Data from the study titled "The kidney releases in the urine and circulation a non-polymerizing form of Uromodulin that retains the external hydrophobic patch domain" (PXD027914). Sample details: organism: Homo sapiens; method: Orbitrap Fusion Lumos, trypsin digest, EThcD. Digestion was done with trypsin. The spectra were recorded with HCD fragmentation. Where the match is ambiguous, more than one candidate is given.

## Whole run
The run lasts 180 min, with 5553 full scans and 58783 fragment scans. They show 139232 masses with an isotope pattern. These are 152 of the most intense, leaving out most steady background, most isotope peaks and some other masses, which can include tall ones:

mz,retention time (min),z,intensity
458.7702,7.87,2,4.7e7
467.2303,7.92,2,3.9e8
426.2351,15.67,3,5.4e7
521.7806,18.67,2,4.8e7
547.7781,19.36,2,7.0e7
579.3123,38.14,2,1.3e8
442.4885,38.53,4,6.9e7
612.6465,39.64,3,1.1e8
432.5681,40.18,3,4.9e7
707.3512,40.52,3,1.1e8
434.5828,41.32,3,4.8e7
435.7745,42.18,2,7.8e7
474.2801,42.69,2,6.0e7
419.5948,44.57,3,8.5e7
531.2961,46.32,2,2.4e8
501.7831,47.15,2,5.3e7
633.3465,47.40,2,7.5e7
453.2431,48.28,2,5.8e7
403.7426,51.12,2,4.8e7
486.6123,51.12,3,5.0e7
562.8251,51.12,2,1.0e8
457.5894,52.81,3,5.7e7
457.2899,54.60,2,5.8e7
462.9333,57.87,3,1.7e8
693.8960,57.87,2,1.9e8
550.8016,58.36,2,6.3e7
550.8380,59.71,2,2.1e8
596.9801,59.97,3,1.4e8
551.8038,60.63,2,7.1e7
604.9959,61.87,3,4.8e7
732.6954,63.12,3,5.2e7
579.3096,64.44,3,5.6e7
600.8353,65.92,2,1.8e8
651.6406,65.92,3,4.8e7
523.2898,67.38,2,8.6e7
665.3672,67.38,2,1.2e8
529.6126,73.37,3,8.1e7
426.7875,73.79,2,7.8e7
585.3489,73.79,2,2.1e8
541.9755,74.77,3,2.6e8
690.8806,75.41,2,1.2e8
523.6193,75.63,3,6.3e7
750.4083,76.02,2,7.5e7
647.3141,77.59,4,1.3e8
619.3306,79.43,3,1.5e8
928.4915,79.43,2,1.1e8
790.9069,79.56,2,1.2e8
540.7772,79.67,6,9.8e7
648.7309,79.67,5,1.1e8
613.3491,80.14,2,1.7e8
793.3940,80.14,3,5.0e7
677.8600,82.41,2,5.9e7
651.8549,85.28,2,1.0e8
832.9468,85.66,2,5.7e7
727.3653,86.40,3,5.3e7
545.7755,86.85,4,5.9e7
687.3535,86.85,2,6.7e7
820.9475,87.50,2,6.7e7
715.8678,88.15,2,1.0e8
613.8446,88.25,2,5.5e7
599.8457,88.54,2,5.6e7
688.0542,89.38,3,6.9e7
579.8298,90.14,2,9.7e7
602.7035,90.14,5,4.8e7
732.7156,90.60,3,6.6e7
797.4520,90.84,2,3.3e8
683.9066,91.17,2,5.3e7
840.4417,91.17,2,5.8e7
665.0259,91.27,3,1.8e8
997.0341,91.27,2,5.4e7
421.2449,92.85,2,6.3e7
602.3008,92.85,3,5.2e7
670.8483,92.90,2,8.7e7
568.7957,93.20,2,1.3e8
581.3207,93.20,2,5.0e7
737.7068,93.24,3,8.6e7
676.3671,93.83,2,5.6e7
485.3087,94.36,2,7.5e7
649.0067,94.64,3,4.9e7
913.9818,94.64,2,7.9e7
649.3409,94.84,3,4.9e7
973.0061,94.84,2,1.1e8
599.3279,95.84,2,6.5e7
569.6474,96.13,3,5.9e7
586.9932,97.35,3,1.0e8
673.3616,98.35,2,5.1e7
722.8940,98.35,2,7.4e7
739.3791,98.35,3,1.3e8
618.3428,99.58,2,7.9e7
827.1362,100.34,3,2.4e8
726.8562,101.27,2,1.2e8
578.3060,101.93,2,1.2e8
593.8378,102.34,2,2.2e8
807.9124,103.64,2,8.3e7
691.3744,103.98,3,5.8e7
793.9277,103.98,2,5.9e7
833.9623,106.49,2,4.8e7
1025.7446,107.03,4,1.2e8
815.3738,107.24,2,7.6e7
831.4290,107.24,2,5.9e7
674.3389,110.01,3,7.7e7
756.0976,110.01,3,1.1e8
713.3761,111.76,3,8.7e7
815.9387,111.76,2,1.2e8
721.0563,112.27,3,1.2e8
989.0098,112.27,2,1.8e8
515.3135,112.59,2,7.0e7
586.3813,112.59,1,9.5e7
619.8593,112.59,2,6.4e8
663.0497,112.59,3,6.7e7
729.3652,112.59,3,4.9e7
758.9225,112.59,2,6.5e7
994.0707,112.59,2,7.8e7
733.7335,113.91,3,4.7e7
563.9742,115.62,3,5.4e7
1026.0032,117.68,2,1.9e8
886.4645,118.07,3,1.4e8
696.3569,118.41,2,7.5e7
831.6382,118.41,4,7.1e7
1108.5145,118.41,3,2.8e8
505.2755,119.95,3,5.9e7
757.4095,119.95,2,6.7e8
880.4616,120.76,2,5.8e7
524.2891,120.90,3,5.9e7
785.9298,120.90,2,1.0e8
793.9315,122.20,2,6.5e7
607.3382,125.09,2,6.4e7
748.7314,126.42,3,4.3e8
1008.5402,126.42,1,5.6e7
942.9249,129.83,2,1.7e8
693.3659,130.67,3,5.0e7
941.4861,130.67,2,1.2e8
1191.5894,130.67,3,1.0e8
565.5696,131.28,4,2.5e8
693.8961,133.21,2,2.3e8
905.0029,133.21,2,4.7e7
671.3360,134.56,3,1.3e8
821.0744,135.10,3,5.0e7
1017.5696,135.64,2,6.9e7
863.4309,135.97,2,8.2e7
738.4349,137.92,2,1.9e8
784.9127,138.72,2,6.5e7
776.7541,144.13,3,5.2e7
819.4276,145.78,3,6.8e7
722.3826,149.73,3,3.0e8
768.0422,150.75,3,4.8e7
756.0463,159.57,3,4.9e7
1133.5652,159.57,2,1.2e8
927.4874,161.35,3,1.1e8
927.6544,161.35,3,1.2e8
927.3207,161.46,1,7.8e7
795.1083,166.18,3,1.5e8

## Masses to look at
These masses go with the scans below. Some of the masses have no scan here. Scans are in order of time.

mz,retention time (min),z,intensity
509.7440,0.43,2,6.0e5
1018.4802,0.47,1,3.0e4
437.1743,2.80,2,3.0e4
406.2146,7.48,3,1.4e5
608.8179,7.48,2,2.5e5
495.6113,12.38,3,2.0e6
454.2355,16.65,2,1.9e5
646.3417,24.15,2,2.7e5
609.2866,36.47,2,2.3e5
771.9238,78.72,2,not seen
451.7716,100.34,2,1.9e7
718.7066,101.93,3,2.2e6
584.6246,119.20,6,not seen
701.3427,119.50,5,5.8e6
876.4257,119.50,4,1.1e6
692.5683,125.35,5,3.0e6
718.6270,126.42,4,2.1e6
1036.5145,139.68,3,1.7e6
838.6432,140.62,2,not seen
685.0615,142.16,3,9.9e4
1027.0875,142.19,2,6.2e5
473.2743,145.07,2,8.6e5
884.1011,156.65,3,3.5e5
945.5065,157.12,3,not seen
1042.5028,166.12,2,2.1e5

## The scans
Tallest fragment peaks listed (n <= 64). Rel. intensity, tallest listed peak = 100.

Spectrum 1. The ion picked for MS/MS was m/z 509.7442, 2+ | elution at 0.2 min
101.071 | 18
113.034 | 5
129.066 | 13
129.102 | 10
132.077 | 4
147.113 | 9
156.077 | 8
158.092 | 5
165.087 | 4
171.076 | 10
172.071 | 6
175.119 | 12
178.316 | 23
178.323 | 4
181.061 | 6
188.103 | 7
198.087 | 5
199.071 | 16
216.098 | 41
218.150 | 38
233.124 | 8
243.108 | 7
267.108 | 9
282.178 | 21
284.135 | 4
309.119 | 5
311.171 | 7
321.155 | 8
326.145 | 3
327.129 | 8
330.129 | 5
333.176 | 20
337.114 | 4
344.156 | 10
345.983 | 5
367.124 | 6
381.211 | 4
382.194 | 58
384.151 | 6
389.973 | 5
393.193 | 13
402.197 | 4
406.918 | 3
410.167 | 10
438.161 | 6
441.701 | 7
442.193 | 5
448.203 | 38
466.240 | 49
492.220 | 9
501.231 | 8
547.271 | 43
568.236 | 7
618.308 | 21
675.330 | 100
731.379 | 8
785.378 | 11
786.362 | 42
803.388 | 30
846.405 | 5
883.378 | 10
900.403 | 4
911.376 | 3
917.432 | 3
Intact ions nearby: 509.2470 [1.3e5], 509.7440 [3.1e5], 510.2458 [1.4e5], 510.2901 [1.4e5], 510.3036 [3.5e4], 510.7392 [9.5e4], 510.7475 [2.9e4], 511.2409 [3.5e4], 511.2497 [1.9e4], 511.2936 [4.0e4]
Peak labels:
mz,ion
147.113,y1 +K
218.150,y2 +A
333.176,y3 +D
448.203,y4 +D
547.271,y5 +V
618.308,y6 +A
675.330,y7 +G
803.388,y8 +Q
402.197,y8^2
917.432,y9 +N
216.098,b2 +TN
344.156,b3 +Q
129.102,y1-18
785.378,y8-18
786.362,y8-17
393.193,y8-18^2
900.403,y9-17
198.087,b2-18
199.071,b2-17
326.145,b3-18
327.129,b3-17
384.151,b4-17
188.103,a2
501.231,prec-17^2
129.066,internal-GA
243.108,internal-NQ
330.129,internal-VDD
101.071,imm(Q)
Rank 1: TNQGAVDDAK [secure, 99%]

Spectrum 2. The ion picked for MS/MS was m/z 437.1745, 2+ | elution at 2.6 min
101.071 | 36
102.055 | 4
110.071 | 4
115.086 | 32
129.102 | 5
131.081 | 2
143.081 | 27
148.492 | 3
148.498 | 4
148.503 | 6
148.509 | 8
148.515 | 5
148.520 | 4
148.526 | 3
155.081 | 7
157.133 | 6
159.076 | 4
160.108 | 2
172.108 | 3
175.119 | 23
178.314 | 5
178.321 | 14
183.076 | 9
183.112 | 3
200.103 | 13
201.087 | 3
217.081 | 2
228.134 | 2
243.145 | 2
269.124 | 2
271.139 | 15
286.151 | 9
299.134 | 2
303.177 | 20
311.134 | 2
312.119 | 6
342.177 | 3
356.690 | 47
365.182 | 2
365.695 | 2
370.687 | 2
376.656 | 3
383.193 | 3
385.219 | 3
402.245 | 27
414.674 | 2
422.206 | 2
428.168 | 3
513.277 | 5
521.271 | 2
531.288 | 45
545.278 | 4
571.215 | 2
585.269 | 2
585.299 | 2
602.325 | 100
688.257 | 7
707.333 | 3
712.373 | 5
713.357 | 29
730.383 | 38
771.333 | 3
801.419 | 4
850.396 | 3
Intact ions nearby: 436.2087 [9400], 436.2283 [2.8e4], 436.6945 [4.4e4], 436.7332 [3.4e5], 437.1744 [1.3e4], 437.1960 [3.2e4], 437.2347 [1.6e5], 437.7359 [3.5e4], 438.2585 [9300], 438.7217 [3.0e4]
Peak labels: nothing assigned
Rank 1: unknown
Several fragments fit a peptide of similar m/z: AAQAEVQR, charge 2, m/z 436.73; its peaks: b2 143.081, y1 175.119, b3 271.139, y2 303.177, b4 342.177, y3 402.245, y4 531.288, y5 602.325, y6 730.383, y7 801.419

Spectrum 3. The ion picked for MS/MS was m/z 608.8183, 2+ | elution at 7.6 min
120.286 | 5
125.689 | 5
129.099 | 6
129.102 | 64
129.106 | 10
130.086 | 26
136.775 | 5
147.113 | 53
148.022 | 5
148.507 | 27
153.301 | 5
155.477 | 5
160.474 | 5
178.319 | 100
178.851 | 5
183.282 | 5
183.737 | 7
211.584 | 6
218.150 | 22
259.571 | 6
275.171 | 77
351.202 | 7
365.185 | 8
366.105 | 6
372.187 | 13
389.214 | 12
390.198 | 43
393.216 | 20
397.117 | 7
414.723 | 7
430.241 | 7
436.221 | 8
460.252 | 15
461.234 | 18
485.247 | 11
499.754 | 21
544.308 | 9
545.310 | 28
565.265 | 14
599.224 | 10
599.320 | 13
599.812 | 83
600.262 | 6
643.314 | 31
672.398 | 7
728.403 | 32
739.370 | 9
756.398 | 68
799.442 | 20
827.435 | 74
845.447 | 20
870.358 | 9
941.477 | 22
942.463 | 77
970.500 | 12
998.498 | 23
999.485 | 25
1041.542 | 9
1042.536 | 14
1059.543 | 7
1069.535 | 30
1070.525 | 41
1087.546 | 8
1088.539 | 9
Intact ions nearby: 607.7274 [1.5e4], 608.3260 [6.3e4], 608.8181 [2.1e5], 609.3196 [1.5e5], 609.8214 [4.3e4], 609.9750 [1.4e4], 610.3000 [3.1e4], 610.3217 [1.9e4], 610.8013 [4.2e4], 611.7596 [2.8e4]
Peak labels:
mz,ion
147.113,y1 +K
218.150,y2 +A
275.171,y3 +G
390.198,y4 +N[Deamidated]
461.234,y5 +A
485.247,b4
643.314,b6 +SA
756.398,b7 +I
827.435,b8 +A
942.463,b9 +N[Deamidated]
999.485,b10 +G
1070.525,b11 +A
129.102,y1-18
130.086,y1-17
372.187,y4-18
739.370,b7-17
728.403,a7
799.442,a8
599.812,prec-18^2
Rank 1: RAQESAIAN[Deamidated]GAK [probable, 95%]

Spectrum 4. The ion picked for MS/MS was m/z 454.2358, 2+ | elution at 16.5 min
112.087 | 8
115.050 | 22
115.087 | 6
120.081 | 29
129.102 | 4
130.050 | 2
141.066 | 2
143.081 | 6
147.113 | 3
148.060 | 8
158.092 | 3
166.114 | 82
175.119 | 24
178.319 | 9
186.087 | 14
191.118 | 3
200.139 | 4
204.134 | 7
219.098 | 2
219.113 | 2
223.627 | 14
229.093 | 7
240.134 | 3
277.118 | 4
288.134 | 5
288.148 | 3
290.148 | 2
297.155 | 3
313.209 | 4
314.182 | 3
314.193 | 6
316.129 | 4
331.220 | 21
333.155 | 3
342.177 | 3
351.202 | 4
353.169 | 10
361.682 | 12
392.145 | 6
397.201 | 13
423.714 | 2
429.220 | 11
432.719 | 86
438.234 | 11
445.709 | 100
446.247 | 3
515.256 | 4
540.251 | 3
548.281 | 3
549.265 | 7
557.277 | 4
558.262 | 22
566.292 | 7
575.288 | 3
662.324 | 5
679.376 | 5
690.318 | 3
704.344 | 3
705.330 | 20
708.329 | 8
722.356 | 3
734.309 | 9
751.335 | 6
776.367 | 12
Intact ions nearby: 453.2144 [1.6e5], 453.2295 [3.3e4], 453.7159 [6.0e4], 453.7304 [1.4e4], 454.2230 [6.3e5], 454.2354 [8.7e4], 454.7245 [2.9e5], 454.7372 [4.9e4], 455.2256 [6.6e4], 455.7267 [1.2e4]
Peak labels:
mz,ion
147.113,y1 +K
204.134,y2 +G
351.202,y3 +F
438.234,y4 +S
566.292,y5 +Q
679.376,y6 +I
115.050,b2 +GG
229.093,b3 +N
342.177,b4 +I
129.102,y1-18
548.281,y5-18
549.265,y5-17
314.182,a4
120.081,imm(F)
Rank 1: GGNIQSFGK [secure, 99%]

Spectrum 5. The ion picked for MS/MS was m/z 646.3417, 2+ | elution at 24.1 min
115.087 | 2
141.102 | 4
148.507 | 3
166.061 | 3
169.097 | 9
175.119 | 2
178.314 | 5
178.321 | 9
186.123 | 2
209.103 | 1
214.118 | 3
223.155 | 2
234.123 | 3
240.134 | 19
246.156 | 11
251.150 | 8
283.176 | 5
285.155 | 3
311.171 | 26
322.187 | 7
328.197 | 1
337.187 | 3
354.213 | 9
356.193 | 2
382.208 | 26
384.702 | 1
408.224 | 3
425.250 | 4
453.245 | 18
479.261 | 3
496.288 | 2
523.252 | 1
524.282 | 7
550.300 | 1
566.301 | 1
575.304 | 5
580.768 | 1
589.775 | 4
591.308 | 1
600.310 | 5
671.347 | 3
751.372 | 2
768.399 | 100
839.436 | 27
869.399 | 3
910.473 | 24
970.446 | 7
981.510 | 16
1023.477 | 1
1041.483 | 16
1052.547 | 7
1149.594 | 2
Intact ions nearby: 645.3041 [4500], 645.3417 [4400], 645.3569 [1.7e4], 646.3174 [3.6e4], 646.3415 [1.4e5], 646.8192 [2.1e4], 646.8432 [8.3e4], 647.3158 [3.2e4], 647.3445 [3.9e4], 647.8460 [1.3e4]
Peak labels:
mz,ion
175.119,y1 +R
246.156,y2 +A
600.310,y6
671.347,y7 +A
768.399,y8 +P
384.702,y8^2
839.436,y9 +A
910.473,y10 +A
981.510,y11 +A
1052.547,y12 +A
1149.594,y13 +P
575.304,y13^2
240.134,b3 +AAP
311.171,b4 +A
382.208,b5 +A
453.245,b6 +A
524.282,b7 +A
751.372,y8-17
566.301,y13-18^2
115.087,a2
283.176,a4
354.213,a5
425.250,a6
496.288,a7
141.102,internal-AP-28
169.097,internal-AP
214.118,internal-AAA
285.155,internal-AAAA
337.187,internal-APAP
408.224,internal-PAPAA
479.261,internal-PAAAAP
523.252,internal-PAPAAD
Rank 1: AAPAAAAPAPAADAR [secure, 99%]

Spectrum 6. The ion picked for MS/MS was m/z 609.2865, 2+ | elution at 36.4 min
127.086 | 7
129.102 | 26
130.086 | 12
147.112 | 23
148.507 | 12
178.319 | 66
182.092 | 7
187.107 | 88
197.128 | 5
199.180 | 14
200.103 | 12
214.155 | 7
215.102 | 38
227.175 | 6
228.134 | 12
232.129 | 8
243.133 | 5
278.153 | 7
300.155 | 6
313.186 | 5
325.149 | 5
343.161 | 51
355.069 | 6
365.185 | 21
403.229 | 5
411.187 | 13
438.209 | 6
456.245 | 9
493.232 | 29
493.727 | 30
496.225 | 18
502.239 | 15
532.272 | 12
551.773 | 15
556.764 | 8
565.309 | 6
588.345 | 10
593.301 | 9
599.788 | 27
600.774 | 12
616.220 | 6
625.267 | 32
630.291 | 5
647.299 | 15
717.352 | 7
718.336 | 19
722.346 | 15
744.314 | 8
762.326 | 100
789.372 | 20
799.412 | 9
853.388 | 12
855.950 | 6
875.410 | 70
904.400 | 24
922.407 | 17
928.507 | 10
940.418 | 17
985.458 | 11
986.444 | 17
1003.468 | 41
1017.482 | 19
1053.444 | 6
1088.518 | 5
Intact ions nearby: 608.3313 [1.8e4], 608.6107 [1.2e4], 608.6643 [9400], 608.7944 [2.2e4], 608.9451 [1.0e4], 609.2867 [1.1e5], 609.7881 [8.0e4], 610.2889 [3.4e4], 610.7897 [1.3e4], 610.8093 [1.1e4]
Peak labels:
mz,ion
147.112,y1 +K
278.153,y2 +M
365.185,y3 +S
496.225,y4 +M
625.267,y5 +E
762.326,y6 +H
875.410,y7 +I
438.209,y7^2
1003.468,y8 +Q
502.239,y8^2
551.773,y9^2 +V
215.102,b2 +DV
343.161,b3 +Q
456.245,b4 +I
593.301,b5 +H
722.346,b6 +E
853.388,b7 +M
940.418,b8 +S
129.102,y1-18
130.086,y1-17
744.314,y6-18
985.458,y8-18
986.444,y8-17
493.232,y8-18^2
493.727,y8-17^2
325.149,b3-18
922.407,b8-18
1053.444,b9-18
187.107,a2
565.309,a5
600.774,prec-17^2
228.134,internal-VQ
Rank 1: DVQIHEMSMK [secure, 99%]

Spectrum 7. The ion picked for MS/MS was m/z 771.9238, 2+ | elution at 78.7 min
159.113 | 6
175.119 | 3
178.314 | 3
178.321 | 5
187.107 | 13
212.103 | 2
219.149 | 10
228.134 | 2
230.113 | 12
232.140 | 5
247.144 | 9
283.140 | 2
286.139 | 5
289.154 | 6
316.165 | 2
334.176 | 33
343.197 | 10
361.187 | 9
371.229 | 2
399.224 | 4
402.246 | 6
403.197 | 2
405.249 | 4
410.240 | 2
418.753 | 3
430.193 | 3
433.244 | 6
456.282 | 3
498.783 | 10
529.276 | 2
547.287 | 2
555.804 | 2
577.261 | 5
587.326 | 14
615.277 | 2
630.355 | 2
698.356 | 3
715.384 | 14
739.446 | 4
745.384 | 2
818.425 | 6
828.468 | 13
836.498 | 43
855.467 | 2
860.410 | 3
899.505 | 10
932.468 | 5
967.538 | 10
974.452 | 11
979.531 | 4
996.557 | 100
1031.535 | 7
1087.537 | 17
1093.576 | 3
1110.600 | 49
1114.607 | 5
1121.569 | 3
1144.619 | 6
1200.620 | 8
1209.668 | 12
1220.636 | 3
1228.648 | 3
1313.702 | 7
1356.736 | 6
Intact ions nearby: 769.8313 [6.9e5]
Peak labels:
mz,ion
175.119,y1 +R
232.140,y2 +G
402.246,y4 +GI
587.326,y6 +GQ
899.505,y9 +ALQ
996.557,y10 +P
498.783,y10^2
1110.600,y11 +N
555.804,y11^2
1209.668,y12 +V
1356.736,y13 +F
187.107,b2 +SV
334.176,b3 +F
433.244,b4 +V
547.287,b5 +N
715.384,b7 +PA
828.468,b8 +L
979.531,y10-17
1093.576,y11-17
316.165,b3-18
529.276,b5-18
698.356,b7-17
159.113,a2
405.249,a4
212.103,internal-NP
219.149,internal-VF-28
228.134,internal-GIG
247.144,internal-VF
283.140,internal-NPA
361.187,internal-FVN
410.240,internal-PALQ
Rank 1: SVFVNPALQGQGIGR [secure, 99%]

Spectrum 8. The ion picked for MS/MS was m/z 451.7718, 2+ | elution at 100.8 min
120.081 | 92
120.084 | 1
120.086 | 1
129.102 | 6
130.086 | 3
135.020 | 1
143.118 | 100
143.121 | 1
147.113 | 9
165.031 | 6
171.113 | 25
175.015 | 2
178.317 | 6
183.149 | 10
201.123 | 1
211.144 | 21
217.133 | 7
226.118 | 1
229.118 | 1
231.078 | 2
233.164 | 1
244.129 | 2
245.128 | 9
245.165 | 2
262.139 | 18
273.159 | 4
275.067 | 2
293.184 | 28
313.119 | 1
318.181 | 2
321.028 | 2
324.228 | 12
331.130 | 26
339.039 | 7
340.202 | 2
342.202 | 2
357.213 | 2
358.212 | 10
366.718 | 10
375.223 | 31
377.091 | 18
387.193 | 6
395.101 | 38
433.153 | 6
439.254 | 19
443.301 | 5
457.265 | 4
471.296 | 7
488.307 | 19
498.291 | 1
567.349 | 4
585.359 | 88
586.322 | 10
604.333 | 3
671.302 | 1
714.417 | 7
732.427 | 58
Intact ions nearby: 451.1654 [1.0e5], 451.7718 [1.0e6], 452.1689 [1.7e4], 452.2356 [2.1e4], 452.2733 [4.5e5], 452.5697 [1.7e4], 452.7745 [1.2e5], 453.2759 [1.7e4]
Peak labels:
mz,ion
147.113,y1 +K
262.139,y2 +D
375.223,y3 +L
488.307,y4 +L
585.359,y5 +P
293.184,y5^2
732.427,y6 +F
366.718,y6^2
171.113,b2 +GI
318.181,b3 +F
129.102,y1-18
130.086,y1-17
244.129,y2-18
357.213,y3-18
567.349,y5-18
714.417,y6-18
143.118,a2
183.149,internal-PL-28
201.123,internal-LD-28
211.144,internal-PL
217.133,internal-FP-28
229.118,internal-LD
245.128,internal-FP
324.228,internal-PLL
342.202,internal-LLD
358.212,internal-IFP
439.254,internal-PLLD
471.296,internal-IFPL
120.081,imm(F)
Rank 1: GIFPLLDK [uncertain, 50%]; or GLFPLLDK [uncertain, 50%]
The sequence fits with Ile and with Leu.

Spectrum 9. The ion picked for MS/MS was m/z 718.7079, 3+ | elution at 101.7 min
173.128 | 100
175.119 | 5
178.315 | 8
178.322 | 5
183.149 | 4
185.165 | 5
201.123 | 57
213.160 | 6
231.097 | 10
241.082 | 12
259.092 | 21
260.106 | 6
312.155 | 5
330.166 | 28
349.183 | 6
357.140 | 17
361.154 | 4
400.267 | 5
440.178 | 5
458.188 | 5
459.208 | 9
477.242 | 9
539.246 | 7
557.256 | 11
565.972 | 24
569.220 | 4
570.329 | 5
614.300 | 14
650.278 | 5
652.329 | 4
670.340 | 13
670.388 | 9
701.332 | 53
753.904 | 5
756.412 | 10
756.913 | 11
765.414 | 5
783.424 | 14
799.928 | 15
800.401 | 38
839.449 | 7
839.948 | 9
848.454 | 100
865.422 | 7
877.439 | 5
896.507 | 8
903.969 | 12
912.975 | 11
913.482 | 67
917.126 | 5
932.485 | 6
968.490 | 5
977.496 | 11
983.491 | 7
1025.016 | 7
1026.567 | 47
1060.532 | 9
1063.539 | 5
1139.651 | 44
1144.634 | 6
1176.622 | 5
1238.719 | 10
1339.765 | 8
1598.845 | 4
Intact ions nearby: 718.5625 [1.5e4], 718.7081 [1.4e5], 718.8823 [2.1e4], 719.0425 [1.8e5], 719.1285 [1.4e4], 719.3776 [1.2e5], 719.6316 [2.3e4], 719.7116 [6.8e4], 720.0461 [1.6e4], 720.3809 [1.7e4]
Peak labels:
mz,ion
175.119,y1 +R
349.183,y3 +SS
477.242,y4 +Q
614.300,y5 +H
701.332,y6 +S
800.401,y7 +V
913.482,y8 +L
1026.567,y9 +L
1139.651,y10 +L
570.329,y10^2
1238.719,y11 +V
1339.765,y12 +T
670.388,y12^2
756.412,y14^2 +GD
1598.845,y15 +S
799.928,y15^2
848.454,y16^2 +P
912.975,y17^2 +E
977.496,y18^2 +E
201.123,b2 +SL
330.166,b3 +E
459.208,b4 +E
839.948,y16-17^2
903.969,y17-18^2
968.490,y18-18^2
312.155,b3-18
173.128,a2
185.165,internal-VL-28
213.160,internal-VL
231.097,internal-EE-28
241.082,internal-EE-18
259.092,internal-EE
357.140,internal-PSGD
458.188,internal-PSGDT
557.256,internal-PSGDTV
756.913,y14^2 13C
Rank 1: SLEEPSGDTVLLLVSHQSSR [secure, 99%]

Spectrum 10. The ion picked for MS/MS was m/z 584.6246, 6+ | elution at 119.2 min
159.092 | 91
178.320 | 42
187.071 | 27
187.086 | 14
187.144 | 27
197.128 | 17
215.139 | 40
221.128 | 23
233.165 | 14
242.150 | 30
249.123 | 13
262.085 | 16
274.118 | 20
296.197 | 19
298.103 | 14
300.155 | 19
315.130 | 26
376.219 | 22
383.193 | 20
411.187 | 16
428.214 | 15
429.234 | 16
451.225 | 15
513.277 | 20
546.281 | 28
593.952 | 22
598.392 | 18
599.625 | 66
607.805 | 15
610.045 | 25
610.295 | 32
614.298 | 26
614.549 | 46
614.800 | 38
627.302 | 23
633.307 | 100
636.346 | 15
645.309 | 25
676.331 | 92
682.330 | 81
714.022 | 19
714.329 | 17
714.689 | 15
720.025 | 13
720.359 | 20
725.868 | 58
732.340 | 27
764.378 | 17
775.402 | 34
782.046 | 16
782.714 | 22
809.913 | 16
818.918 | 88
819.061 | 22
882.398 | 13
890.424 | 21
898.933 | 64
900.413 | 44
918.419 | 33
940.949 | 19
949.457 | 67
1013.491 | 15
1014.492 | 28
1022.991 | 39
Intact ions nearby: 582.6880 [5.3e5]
Peak labels:
mz,ion
376.219,y3 +TQK
513.277,y4 +H
764.378,y6 +NH
451.225,y7^2 +H
607.805,y10^2 +EAL
676.331,y11^2 +H
725.868,y12^2 +V
775.402,y13^2 +V
818.918,y14^2 +S
546.281,y14^3
898.933,y15^2 +C[Carbamidomethyl]
599.625,y15^3
949.457,y16^2 +T
633.307,y16^3
1022.991,y17^2 +F
682.330,y17^3
720.025,y18^3 +I
782.046,y20^3 +GE
215.139,b2 +LT
429.234,b4 +VD
645.309,b6 +TD
732.340,b7 +S
918.419,b8 +W
809.913,y14-18^2
890.424,y15-17^2
940.949,y16-17^2
197.128,b2-18
296.197,b3-18
627.302,b6-18
714.329,b7-18
900.413,b8-18
1013.491,b9-18
187.144,a2
187.071,internal-GE
221.128,internal-FT-28
242.150,internal-LQ
249.123,internal-FT
262.085,internal-TC[Carbamidomethyl]
274.118,internal-SW
300.155,internal-GEI
315.130,internal-QGE
428.214,internal-LQGE
159.092,imm(W)
720.359,y18^3 13C
Rank 1: LTVDTDSWLQGEIFTC[Carbamidomethyl]SVVHEALHNHHTQK [probable, 90%]

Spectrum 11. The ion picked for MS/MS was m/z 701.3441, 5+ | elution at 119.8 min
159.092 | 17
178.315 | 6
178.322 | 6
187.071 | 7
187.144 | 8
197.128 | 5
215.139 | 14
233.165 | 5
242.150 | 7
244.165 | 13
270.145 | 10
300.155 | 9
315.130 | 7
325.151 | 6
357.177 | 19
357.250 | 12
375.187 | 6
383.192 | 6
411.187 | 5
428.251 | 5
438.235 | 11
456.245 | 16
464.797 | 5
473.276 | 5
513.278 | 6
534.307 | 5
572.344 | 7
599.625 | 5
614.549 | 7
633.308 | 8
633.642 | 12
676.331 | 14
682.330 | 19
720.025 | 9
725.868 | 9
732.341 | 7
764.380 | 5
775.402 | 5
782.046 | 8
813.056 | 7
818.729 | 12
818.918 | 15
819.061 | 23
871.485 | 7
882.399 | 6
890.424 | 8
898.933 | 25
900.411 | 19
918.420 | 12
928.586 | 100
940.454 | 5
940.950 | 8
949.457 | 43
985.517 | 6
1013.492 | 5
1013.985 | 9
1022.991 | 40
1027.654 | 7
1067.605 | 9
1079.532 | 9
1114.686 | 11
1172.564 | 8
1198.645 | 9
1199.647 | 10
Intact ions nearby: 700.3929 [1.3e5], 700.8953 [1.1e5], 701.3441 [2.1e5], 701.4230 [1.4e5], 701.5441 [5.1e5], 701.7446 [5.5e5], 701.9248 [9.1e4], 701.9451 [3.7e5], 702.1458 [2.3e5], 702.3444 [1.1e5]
Same neutral mass as scan 10, in a different charge state. Recurring here: scan 10's y15^2, y15^3, y16^2, y16^3, y17^2, y17^3, y18^3 and y20^3.
Peak labels:
mz,ion
513.278,y4
764.380,y6 +NH
676.331,y11^2
725.868,y12^2 +V
775.402,y13^2 +V
818.918,y14^2 +S
898.933,y15^2 +C[Carbamidomethyl]
599.625,y15^3
949.457,y16^2 +T
633.308,y16^3
1022.991,y17^2 +F
682.330,y17^3
1079.532,y18^2 +I
720.025,y18^3
1172.564,y20^2 +GE
782.046,y20^3
215.139,b2 +LT
732.341,b7
918.420,b8 +W
890.424,y15-17^2
940.454,y16-18^2
940.950,y16-17^2
1013.985,y17-18^2
197.128,b2-18
900.411,b8-18
1013.492,b9-18
187.144,a2
187.071,internal-GE
242.150,internal-LQ
300.155,internal-GEI
315.130,internal-QGE
159.092,imm(W)
633.642,y16^3 13C
Rank 1: LTVDTDSWLQGEIFTC[Carbamidomethyl]SVVHEALHNHHTQK [probable, 90%]

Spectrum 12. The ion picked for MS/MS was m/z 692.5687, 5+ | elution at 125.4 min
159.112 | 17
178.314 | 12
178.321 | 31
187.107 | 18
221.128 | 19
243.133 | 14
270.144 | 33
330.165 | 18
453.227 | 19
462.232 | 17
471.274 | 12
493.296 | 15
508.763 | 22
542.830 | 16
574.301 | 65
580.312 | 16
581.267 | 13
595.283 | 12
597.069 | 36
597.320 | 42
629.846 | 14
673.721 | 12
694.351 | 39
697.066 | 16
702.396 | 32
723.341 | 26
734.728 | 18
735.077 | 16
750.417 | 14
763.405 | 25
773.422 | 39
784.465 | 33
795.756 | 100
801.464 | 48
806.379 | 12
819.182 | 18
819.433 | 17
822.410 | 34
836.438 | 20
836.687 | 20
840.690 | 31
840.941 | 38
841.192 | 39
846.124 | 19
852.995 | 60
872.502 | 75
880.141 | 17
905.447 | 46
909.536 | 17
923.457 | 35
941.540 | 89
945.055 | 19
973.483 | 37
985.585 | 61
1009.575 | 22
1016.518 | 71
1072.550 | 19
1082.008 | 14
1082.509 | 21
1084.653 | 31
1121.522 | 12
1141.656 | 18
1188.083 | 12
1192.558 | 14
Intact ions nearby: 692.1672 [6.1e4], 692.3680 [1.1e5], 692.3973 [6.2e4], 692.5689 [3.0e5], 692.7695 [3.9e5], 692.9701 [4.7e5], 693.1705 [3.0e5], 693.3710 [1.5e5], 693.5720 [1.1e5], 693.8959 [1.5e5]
Peak labels:
mz,ion
574.301,y5
702.396,y6 +K
801.464,y7 +V
872.502,y8 +A
985.585,y9 +L
493.296,y9^2
1084.653,y10 +V
542.830,y10^2
784.465,y15^2
852.995,y16^2 +H
909.536,y17^2 +I
945.055,y18^2 +A
1009.575,y19^2 +E
697.066,y20^3 +A
735.077,y21^3 +N
773.422,y22^3 +D
846.124,y24^3 +FA
187.107,b2 +VS
581.267,b6
694.351,b7 +I
822.410,b8 +Q
923.457,b9 +T
462.232,b9^2
1082.008,b21^2
1188.083,b23^2 +VI
905.447,b9-18
453.227,b9-18^2
159.112,a2
1082.509,b21^2 13C
Rank 1: VSAEHGIQTFADNAEAIHGVDVIVLAVKPQAMK [secure, 99%]

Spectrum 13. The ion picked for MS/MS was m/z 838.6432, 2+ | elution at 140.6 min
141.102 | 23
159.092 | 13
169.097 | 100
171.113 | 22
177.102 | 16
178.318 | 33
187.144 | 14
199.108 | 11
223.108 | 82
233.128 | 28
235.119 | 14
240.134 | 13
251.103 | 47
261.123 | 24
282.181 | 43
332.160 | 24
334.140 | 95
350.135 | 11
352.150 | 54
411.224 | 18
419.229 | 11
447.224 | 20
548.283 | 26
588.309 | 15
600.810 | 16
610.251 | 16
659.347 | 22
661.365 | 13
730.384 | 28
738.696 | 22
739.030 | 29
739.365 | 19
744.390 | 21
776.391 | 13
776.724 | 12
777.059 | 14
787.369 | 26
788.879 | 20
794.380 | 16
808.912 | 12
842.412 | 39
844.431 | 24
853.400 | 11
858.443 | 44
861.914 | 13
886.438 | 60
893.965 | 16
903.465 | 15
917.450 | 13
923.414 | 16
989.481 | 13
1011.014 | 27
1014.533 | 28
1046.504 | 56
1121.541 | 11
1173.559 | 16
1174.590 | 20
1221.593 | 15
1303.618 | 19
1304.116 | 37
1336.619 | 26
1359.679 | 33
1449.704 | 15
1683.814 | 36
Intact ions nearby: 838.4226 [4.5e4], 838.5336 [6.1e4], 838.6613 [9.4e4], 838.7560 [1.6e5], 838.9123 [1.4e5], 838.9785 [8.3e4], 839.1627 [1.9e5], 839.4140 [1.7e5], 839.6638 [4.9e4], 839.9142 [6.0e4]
Peak labels: nothing assigned
Rank 1: unknown

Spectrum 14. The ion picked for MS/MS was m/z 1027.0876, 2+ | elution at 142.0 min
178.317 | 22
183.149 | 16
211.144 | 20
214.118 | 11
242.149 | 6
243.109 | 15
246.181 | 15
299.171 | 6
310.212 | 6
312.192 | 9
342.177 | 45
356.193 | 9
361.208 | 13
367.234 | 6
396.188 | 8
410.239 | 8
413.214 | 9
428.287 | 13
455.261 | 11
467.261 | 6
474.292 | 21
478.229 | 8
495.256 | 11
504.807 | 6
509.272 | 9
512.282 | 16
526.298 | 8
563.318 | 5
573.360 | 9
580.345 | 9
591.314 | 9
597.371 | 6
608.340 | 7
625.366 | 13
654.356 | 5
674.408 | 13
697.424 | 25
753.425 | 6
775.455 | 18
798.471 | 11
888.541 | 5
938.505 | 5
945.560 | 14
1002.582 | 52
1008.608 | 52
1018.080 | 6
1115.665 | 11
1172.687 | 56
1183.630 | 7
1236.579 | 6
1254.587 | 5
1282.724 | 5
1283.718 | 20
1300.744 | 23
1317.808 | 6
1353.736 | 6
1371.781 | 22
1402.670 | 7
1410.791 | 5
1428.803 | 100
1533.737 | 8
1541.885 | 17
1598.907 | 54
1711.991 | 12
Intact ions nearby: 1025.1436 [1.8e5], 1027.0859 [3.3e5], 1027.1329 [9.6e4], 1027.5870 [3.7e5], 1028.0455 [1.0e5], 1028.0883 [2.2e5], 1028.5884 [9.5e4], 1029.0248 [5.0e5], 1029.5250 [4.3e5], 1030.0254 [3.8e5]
Peak labels:
mz,ion
246.181,y2 +VK
361.208,y3 +D
474.292,y4 +L
573.360,y5 +V
674.408,y6 +T
775.455,y7 +T
888.541,y8 +L
945.560,y9 +G
1002.582,y10 +G
1115.665,y11 +L
1172.687,y12 +G
1300.744,y13 +Q
1371.781,y14 +A
1428.803,y15 +G
1541.885,y16 +I
1598.907,y17 +G
1711.991,y18 +L
214.118,b2 +VN
342.177,b3 +Q
455.261,b4 +L
512.282,b5 +G
625.366,b6 +I
753.425,b8 +GA
938.505,b10 +QG
1282.724,y13-18
1283.718,y13-17
1410.791,y15-18
495.256,b5-17
608.340,b6-17
597.371,a6
1018.080,prec-18^2
242.149,internal-QL
243.109,internal-NQ
299.171,internal-QLG
356.193,internal-NQL
413.214,internal-NQLG
Rank 1: VNQLGIGAQGLGGLTTVLDVK [secure, 99%]

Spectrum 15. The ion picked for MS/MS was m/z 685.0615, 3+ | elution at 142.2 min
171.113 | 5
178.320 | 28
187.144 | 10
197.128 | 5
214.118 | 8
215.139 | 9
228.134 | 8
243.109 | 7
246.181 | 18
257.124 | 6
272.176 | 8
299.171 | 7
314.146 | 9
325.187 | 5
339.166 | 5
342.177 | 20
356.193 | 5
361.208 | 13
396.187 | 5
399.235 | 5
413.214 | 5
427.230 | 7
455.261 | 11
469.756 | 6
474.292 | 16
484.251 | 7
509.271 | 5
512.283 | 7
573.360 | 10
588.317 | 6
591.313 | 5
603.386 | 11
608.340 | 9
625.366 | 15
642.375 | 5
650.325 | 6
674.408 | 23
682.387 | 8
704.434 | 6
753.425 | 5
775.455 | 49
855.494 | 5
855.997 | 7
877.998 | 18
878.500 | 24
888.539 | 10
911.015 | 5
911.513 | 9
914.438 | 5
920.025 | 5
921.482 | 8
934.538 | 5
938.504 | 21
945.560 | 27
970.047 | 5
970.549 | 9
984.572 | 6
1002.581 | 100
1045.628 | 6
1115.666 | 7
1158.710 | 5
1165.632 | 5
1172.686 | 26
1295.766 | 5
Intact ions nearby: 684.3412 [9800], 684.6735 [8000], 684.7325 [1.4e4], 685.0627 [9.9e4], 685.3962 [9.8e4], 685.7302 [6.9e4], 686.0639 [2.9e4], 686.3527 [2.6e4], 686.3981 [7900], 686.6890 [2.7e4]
Same neutral mass as scan 14, at another charge and at about the same time. The peaks in common include scan 14's y5, y6, y7, y8, y9, y10, y11 and y12.
Peak labels:
mz,ion
246.181,y2 +VK
361.208,y3 +D
474.292,y4 +L
573.360,y5 +V
674.408,y6 +T
775.455,y7 +T
888.539,y8 +L
945.560,y9 +G
1002.581,y10 +G
1115.666,y11 +L
1172.686,y12 +G
214.118,b2 +VN
342.177,b3 +Q
455.261,b4 +L
512.283,b5 +G
625.366,b6 +I
682.387,b7 +G
753.425,b8 +A
938.504,b10 +QG
1165.632,b13 +LGG
984.572,y10-18
608.340,b6-17
921.482,b10-17
171.113,internal-LG
228.134,internal-GIG
243.109,internal-NQ
257.124,internal-GAQ
299.171,internal-QLG
314.146,internal-GAQG
356.193,internal-NQL
413.214,internal-NQLG
Rank 1: VNQLGIGAQGLGGLTTVLDVK [secure, 99%]
Apparently also in the isolation window: ITQATLEHLDLLTPLFVK, charge 3, m/z 684.73; its peaks: b2 215.139, y5 603.386, y6 704.434, y9 1045.628, y10 1158.710, y11 1295.766

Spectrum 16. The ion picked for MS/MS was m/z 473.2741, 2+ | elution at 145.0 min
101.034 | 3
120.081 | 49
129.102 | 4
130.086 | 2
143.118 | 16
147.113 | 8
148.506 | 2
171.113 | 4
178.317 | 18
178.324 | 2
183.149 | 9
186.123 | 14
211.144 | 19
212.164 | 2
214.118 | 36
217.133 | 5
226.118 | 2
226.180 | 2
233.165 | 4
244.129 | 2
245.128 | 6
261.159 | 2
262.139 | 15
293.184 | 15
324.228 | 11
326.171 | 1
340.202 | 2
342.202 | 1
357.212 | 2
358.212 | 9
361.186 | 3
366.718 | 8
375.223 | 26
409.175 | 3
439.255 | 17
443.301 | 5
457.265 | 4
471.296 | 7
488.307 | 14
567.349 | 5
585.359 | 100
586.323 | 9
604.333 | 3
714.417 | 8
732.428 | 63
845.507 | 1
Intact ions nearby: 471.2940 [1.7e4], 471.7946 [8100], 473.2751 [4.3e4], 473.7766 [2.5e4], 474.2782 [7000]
Peak labels:
mz,ion
147.113,y1 +K
262.139,y2 +D
375.223,y3 +L
488.307,y4 +L
585.359,y5 +P
293.184,y5^2
732.428,y6 +F
366.718,y6^2
845.507,y7 +I
101.034,b1 +[Carbamyl]-G
214.118,b2 +I
361.186,b3 +F
129.102,y1-18
130.086,y1-17
244.129,y2-18
357.212,y3-18
567.349,y5-18
714.417,y6-18
186.123,a2
183.149,internal-PL-28
211.144,internal-PL
217.133,internal-FP-28
233.165,internal-IF-28
245.128,internal-FP
261.159,internal-IF
324.228,internal-PLL
342.202,internal-LLD
358.212,internal-IFP
439.255,internal-PLLD
471.296,internal-IFPL
120.081,imm(F)
Rank 1: [Carbamyl]-GIFPLLDK [uncertain, 45%]; or [Carbamyl]-GLFPLLDK [uncertain, 45%]
The sequence fits with Ile and with Leu.

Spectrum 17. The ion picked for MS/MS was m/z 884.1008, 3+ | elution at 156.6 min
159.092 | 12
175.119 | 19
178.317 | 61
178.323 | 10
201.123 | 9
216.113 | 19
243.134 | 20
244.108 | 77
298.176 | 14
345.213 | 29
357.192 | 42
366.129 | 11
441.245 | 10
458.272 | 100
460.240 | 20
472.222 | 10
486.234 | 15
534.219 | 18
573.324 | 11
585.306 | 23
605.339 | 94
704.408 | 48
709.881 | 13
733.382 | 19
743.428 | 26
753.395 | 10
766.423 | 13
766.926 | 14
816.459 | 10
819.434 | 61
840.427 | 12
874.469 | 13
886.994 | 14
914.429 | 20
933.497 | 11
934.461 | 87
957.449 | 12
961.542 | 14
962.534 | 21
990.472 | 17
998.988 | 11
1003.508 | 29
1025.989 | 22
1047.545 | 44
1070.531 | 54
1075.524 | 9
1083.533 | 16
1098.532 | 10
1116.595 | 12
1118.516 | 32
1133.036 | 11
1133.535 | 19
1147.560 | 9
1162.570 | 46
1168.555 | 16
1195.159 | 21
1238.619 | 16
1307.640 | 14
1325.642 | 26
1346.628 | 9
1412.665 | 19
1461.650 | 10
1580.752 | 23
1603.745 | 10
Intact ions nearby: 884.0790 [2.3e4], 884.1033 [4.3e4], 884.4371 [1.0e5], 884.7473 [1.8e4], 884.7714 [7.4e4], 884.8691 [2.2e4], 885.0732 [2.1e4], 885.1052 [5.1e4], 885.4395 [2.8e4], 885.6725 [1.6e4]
Peak labels:
mz,ion
175.119,y1 +R
458.272,y4 +PSV
605.339,y5 +F
704.408,y6 +V
819.434,y7 +D
934.461,y8 +D
1047.545,y9 +L
1162.570,y10 +D
1412.665,y12 +SY
1580.752,y14 +PA
1147.560,y20^2
244.108,b2 +GW
357.192,b3 +L
486.234,b4 +E
957.449,b8
1070.531,b9 +L
1238.619,b11 +PA
1325.642,b12 +S
1603.745,b14 +YD
441.245,y4-17
1025.989,y18-17^2
1307.640,b12-18
216.113,a2
243.134,internal-LE
366.129,internal-SYD
472.222,internal-PMKD
534.219,internal-PASYD
585.306,internal-PMKDL
159.092,imm(W)
Rank 1: GWLEPMKDLPASYDLDDVFPSVR [secure, 99%]
Apparently also in the isolation window: GNYGYNAATGVYGDMIEMGILDPTK, charge 3, m/z 884.08; its peaks: y3 345.213, y4 460.240, y5 573.324, y7 743.428, y8 874.469, y9 1003.508, y10 1116.595

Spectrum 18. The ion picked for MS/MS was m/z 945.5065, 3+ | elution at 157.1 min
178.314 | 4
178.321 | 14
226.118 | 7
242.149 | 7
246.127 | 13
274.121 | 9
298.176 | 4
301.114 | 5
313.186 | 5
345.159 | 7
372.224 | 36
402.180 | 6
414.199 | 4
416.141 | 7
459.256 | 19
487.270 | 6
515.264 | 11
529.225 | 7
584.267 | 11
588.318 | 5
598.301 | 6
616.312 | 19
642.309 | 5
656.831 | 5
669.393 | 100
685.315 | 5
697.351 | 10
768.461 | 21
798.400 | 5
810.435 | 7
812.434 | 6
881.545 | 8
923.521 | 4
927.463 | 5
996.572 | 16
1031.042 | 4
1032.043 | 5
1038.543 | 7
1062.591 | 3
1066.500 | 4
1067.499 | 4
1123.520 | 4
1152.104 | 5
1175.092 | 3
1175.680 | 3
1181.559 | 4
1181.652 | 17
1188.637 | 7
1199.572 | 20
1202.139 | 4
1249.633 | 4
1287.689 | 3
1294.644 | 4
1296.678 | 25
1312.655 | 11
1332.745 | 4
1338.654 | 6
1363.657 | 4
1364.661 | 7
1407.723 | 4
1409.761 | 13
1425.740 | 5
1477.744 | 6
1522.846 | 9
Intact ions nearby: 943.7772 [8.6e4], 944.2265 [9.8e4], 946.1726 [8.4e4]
Peak labels:
mz,ion
372.224,y3 +PQK
459.256,y4 +S
669.393,y6 +PL
768.461,y7 +V
881.545,y8 +I
996.572,y9 +D
1181.652,y11 +GQ
1296.678,y12 +D
1409.761,y13 +L
1522.846,y14 +L
274.121,b2 +C[Carbamidomethyl]I
345.159,b3 +A
402.180,b4 +G
515.264,b5 +L
616.312,b6 +T
812.434,b8 +PV
927.463,b9 +D
1199.572,b12 +SGQ
1312.655,b13 +I
1425.740,b14 +L
1152.104,y22-17^2
598.301,b6-18
1181.559,b12-18
1294.644,b13-18
1407.723,b14-18
246.127,a2
487.270,a5
588.318,a6
226.118,internal-PQ
242.149,internal-QI
298.176,internal-TPV
301.114,internal-DGQ
414.199,internal-LDGQ
416.141,internal-DGQD
584.267,internal-PVDSGQ
Rank 1: C[Carbamidomethyl]IAGLTPVDSGQILLDGQDIVPLSPQK [secure, 99%]

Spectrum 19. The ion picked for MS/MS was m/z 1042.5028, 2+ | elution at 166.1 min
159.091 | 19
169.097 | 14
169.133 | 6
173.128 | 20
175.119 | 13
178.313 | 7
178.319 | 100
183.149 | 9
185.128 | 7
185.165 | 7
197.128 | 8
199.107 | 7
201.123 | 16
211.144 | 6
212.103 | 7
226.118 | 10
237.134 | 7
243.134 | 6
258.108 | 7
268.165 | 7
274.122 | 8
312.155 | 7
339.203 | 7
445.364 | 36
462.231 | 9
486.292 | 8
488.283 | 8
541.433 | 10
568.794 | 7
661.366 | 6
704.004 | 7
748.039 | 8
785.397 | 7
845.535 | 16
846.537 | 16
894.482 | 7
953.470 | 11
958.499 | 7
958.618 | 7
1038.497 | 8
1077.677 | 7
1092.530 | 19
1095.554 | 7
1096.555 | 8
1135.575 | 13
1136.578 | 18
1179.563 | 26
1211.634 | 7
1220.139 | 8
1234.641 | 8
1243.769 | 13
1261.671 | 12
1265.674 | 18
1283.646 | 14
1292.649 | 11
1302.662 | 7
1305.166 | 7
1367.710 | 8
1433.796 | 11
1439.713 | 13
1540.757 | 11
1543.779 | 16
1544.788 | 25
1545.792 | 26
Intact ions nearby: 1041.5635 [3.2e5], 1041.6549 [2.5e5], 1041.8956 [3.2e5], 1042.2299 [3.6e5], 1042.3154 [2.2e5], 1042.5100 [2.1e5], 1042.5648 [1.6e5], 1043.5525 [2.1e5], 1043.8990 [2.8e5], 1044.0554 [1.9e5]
Peak labels:
mz,ion
175.119,y1 +R
462.231,y4 +GTE
1092.530,y10
1179.563,y11 +S
1292.649,y12 +L
1439.713,y13 +F
1540.757,y14 +T
243.134,b2 +EL
159.091,imm(W)
Rank 1: ELDWTFLSPSALFDGTER [probable, 90%]

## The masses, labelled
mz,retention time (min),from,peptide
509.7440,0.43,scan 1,TNQGAVDDAK
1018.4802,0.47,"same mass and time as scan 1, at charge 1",TNQGAVDDAK
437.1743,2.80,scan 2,unknown
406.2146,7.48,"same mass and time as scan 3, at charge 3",RAQESAIAN[Deamidated]GAK
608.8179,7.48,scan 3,RAQESAIAN[Deamidated]GAK
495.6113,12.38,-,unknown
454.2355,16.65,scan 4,GGNIQSFGK
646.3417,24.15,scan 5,AAPAAAAPAPAADAR
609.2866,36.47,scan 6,DVQIHEMSMK
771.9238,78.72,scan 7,SVFVNPALQGQGIGR
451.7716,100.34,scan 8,GIFPLLDK (I or L uncertain)
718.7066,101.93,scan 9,SLEEPSGDTVLLLVSHQSSR
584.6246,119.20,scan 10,LTVDTDSWLQGEIFTC[Carbamidomethyl]SVVHEALHNHHTQK
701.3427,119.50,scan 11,LTVDTDSWLQGEIFTC[Carbamidomethyl]SVVHEALHNHHTQK
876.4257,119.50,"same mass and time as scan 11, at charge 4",LTVDTDSWLQGEIFTC[Carbamidomethyl]SVVHEALHNHHTQK
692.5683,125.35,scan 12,VSAEHGIQTFADNAEAIHGVDVIVLAVKPQAMK
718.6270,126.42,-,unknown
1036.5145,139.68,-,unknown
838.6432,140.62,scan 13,unknown
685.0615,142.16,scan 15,VNQLGIGAQGLGGLTTVLDVK
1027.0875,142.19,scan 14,VNQLGIGAQGLGGLTTVLDVK
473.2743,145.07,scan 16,[Carbamyl]-GIFPLLDK (I or L uncertain)
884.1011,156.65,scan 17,GWLEPMKDLPASYDLDDVFPSVR
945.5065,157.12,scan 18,C[Carbamidomethyl]IAGLTPVDSGQILLDGQDIVPLSPQK
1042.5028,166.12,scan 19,ELDWTFLSPSALFDGTER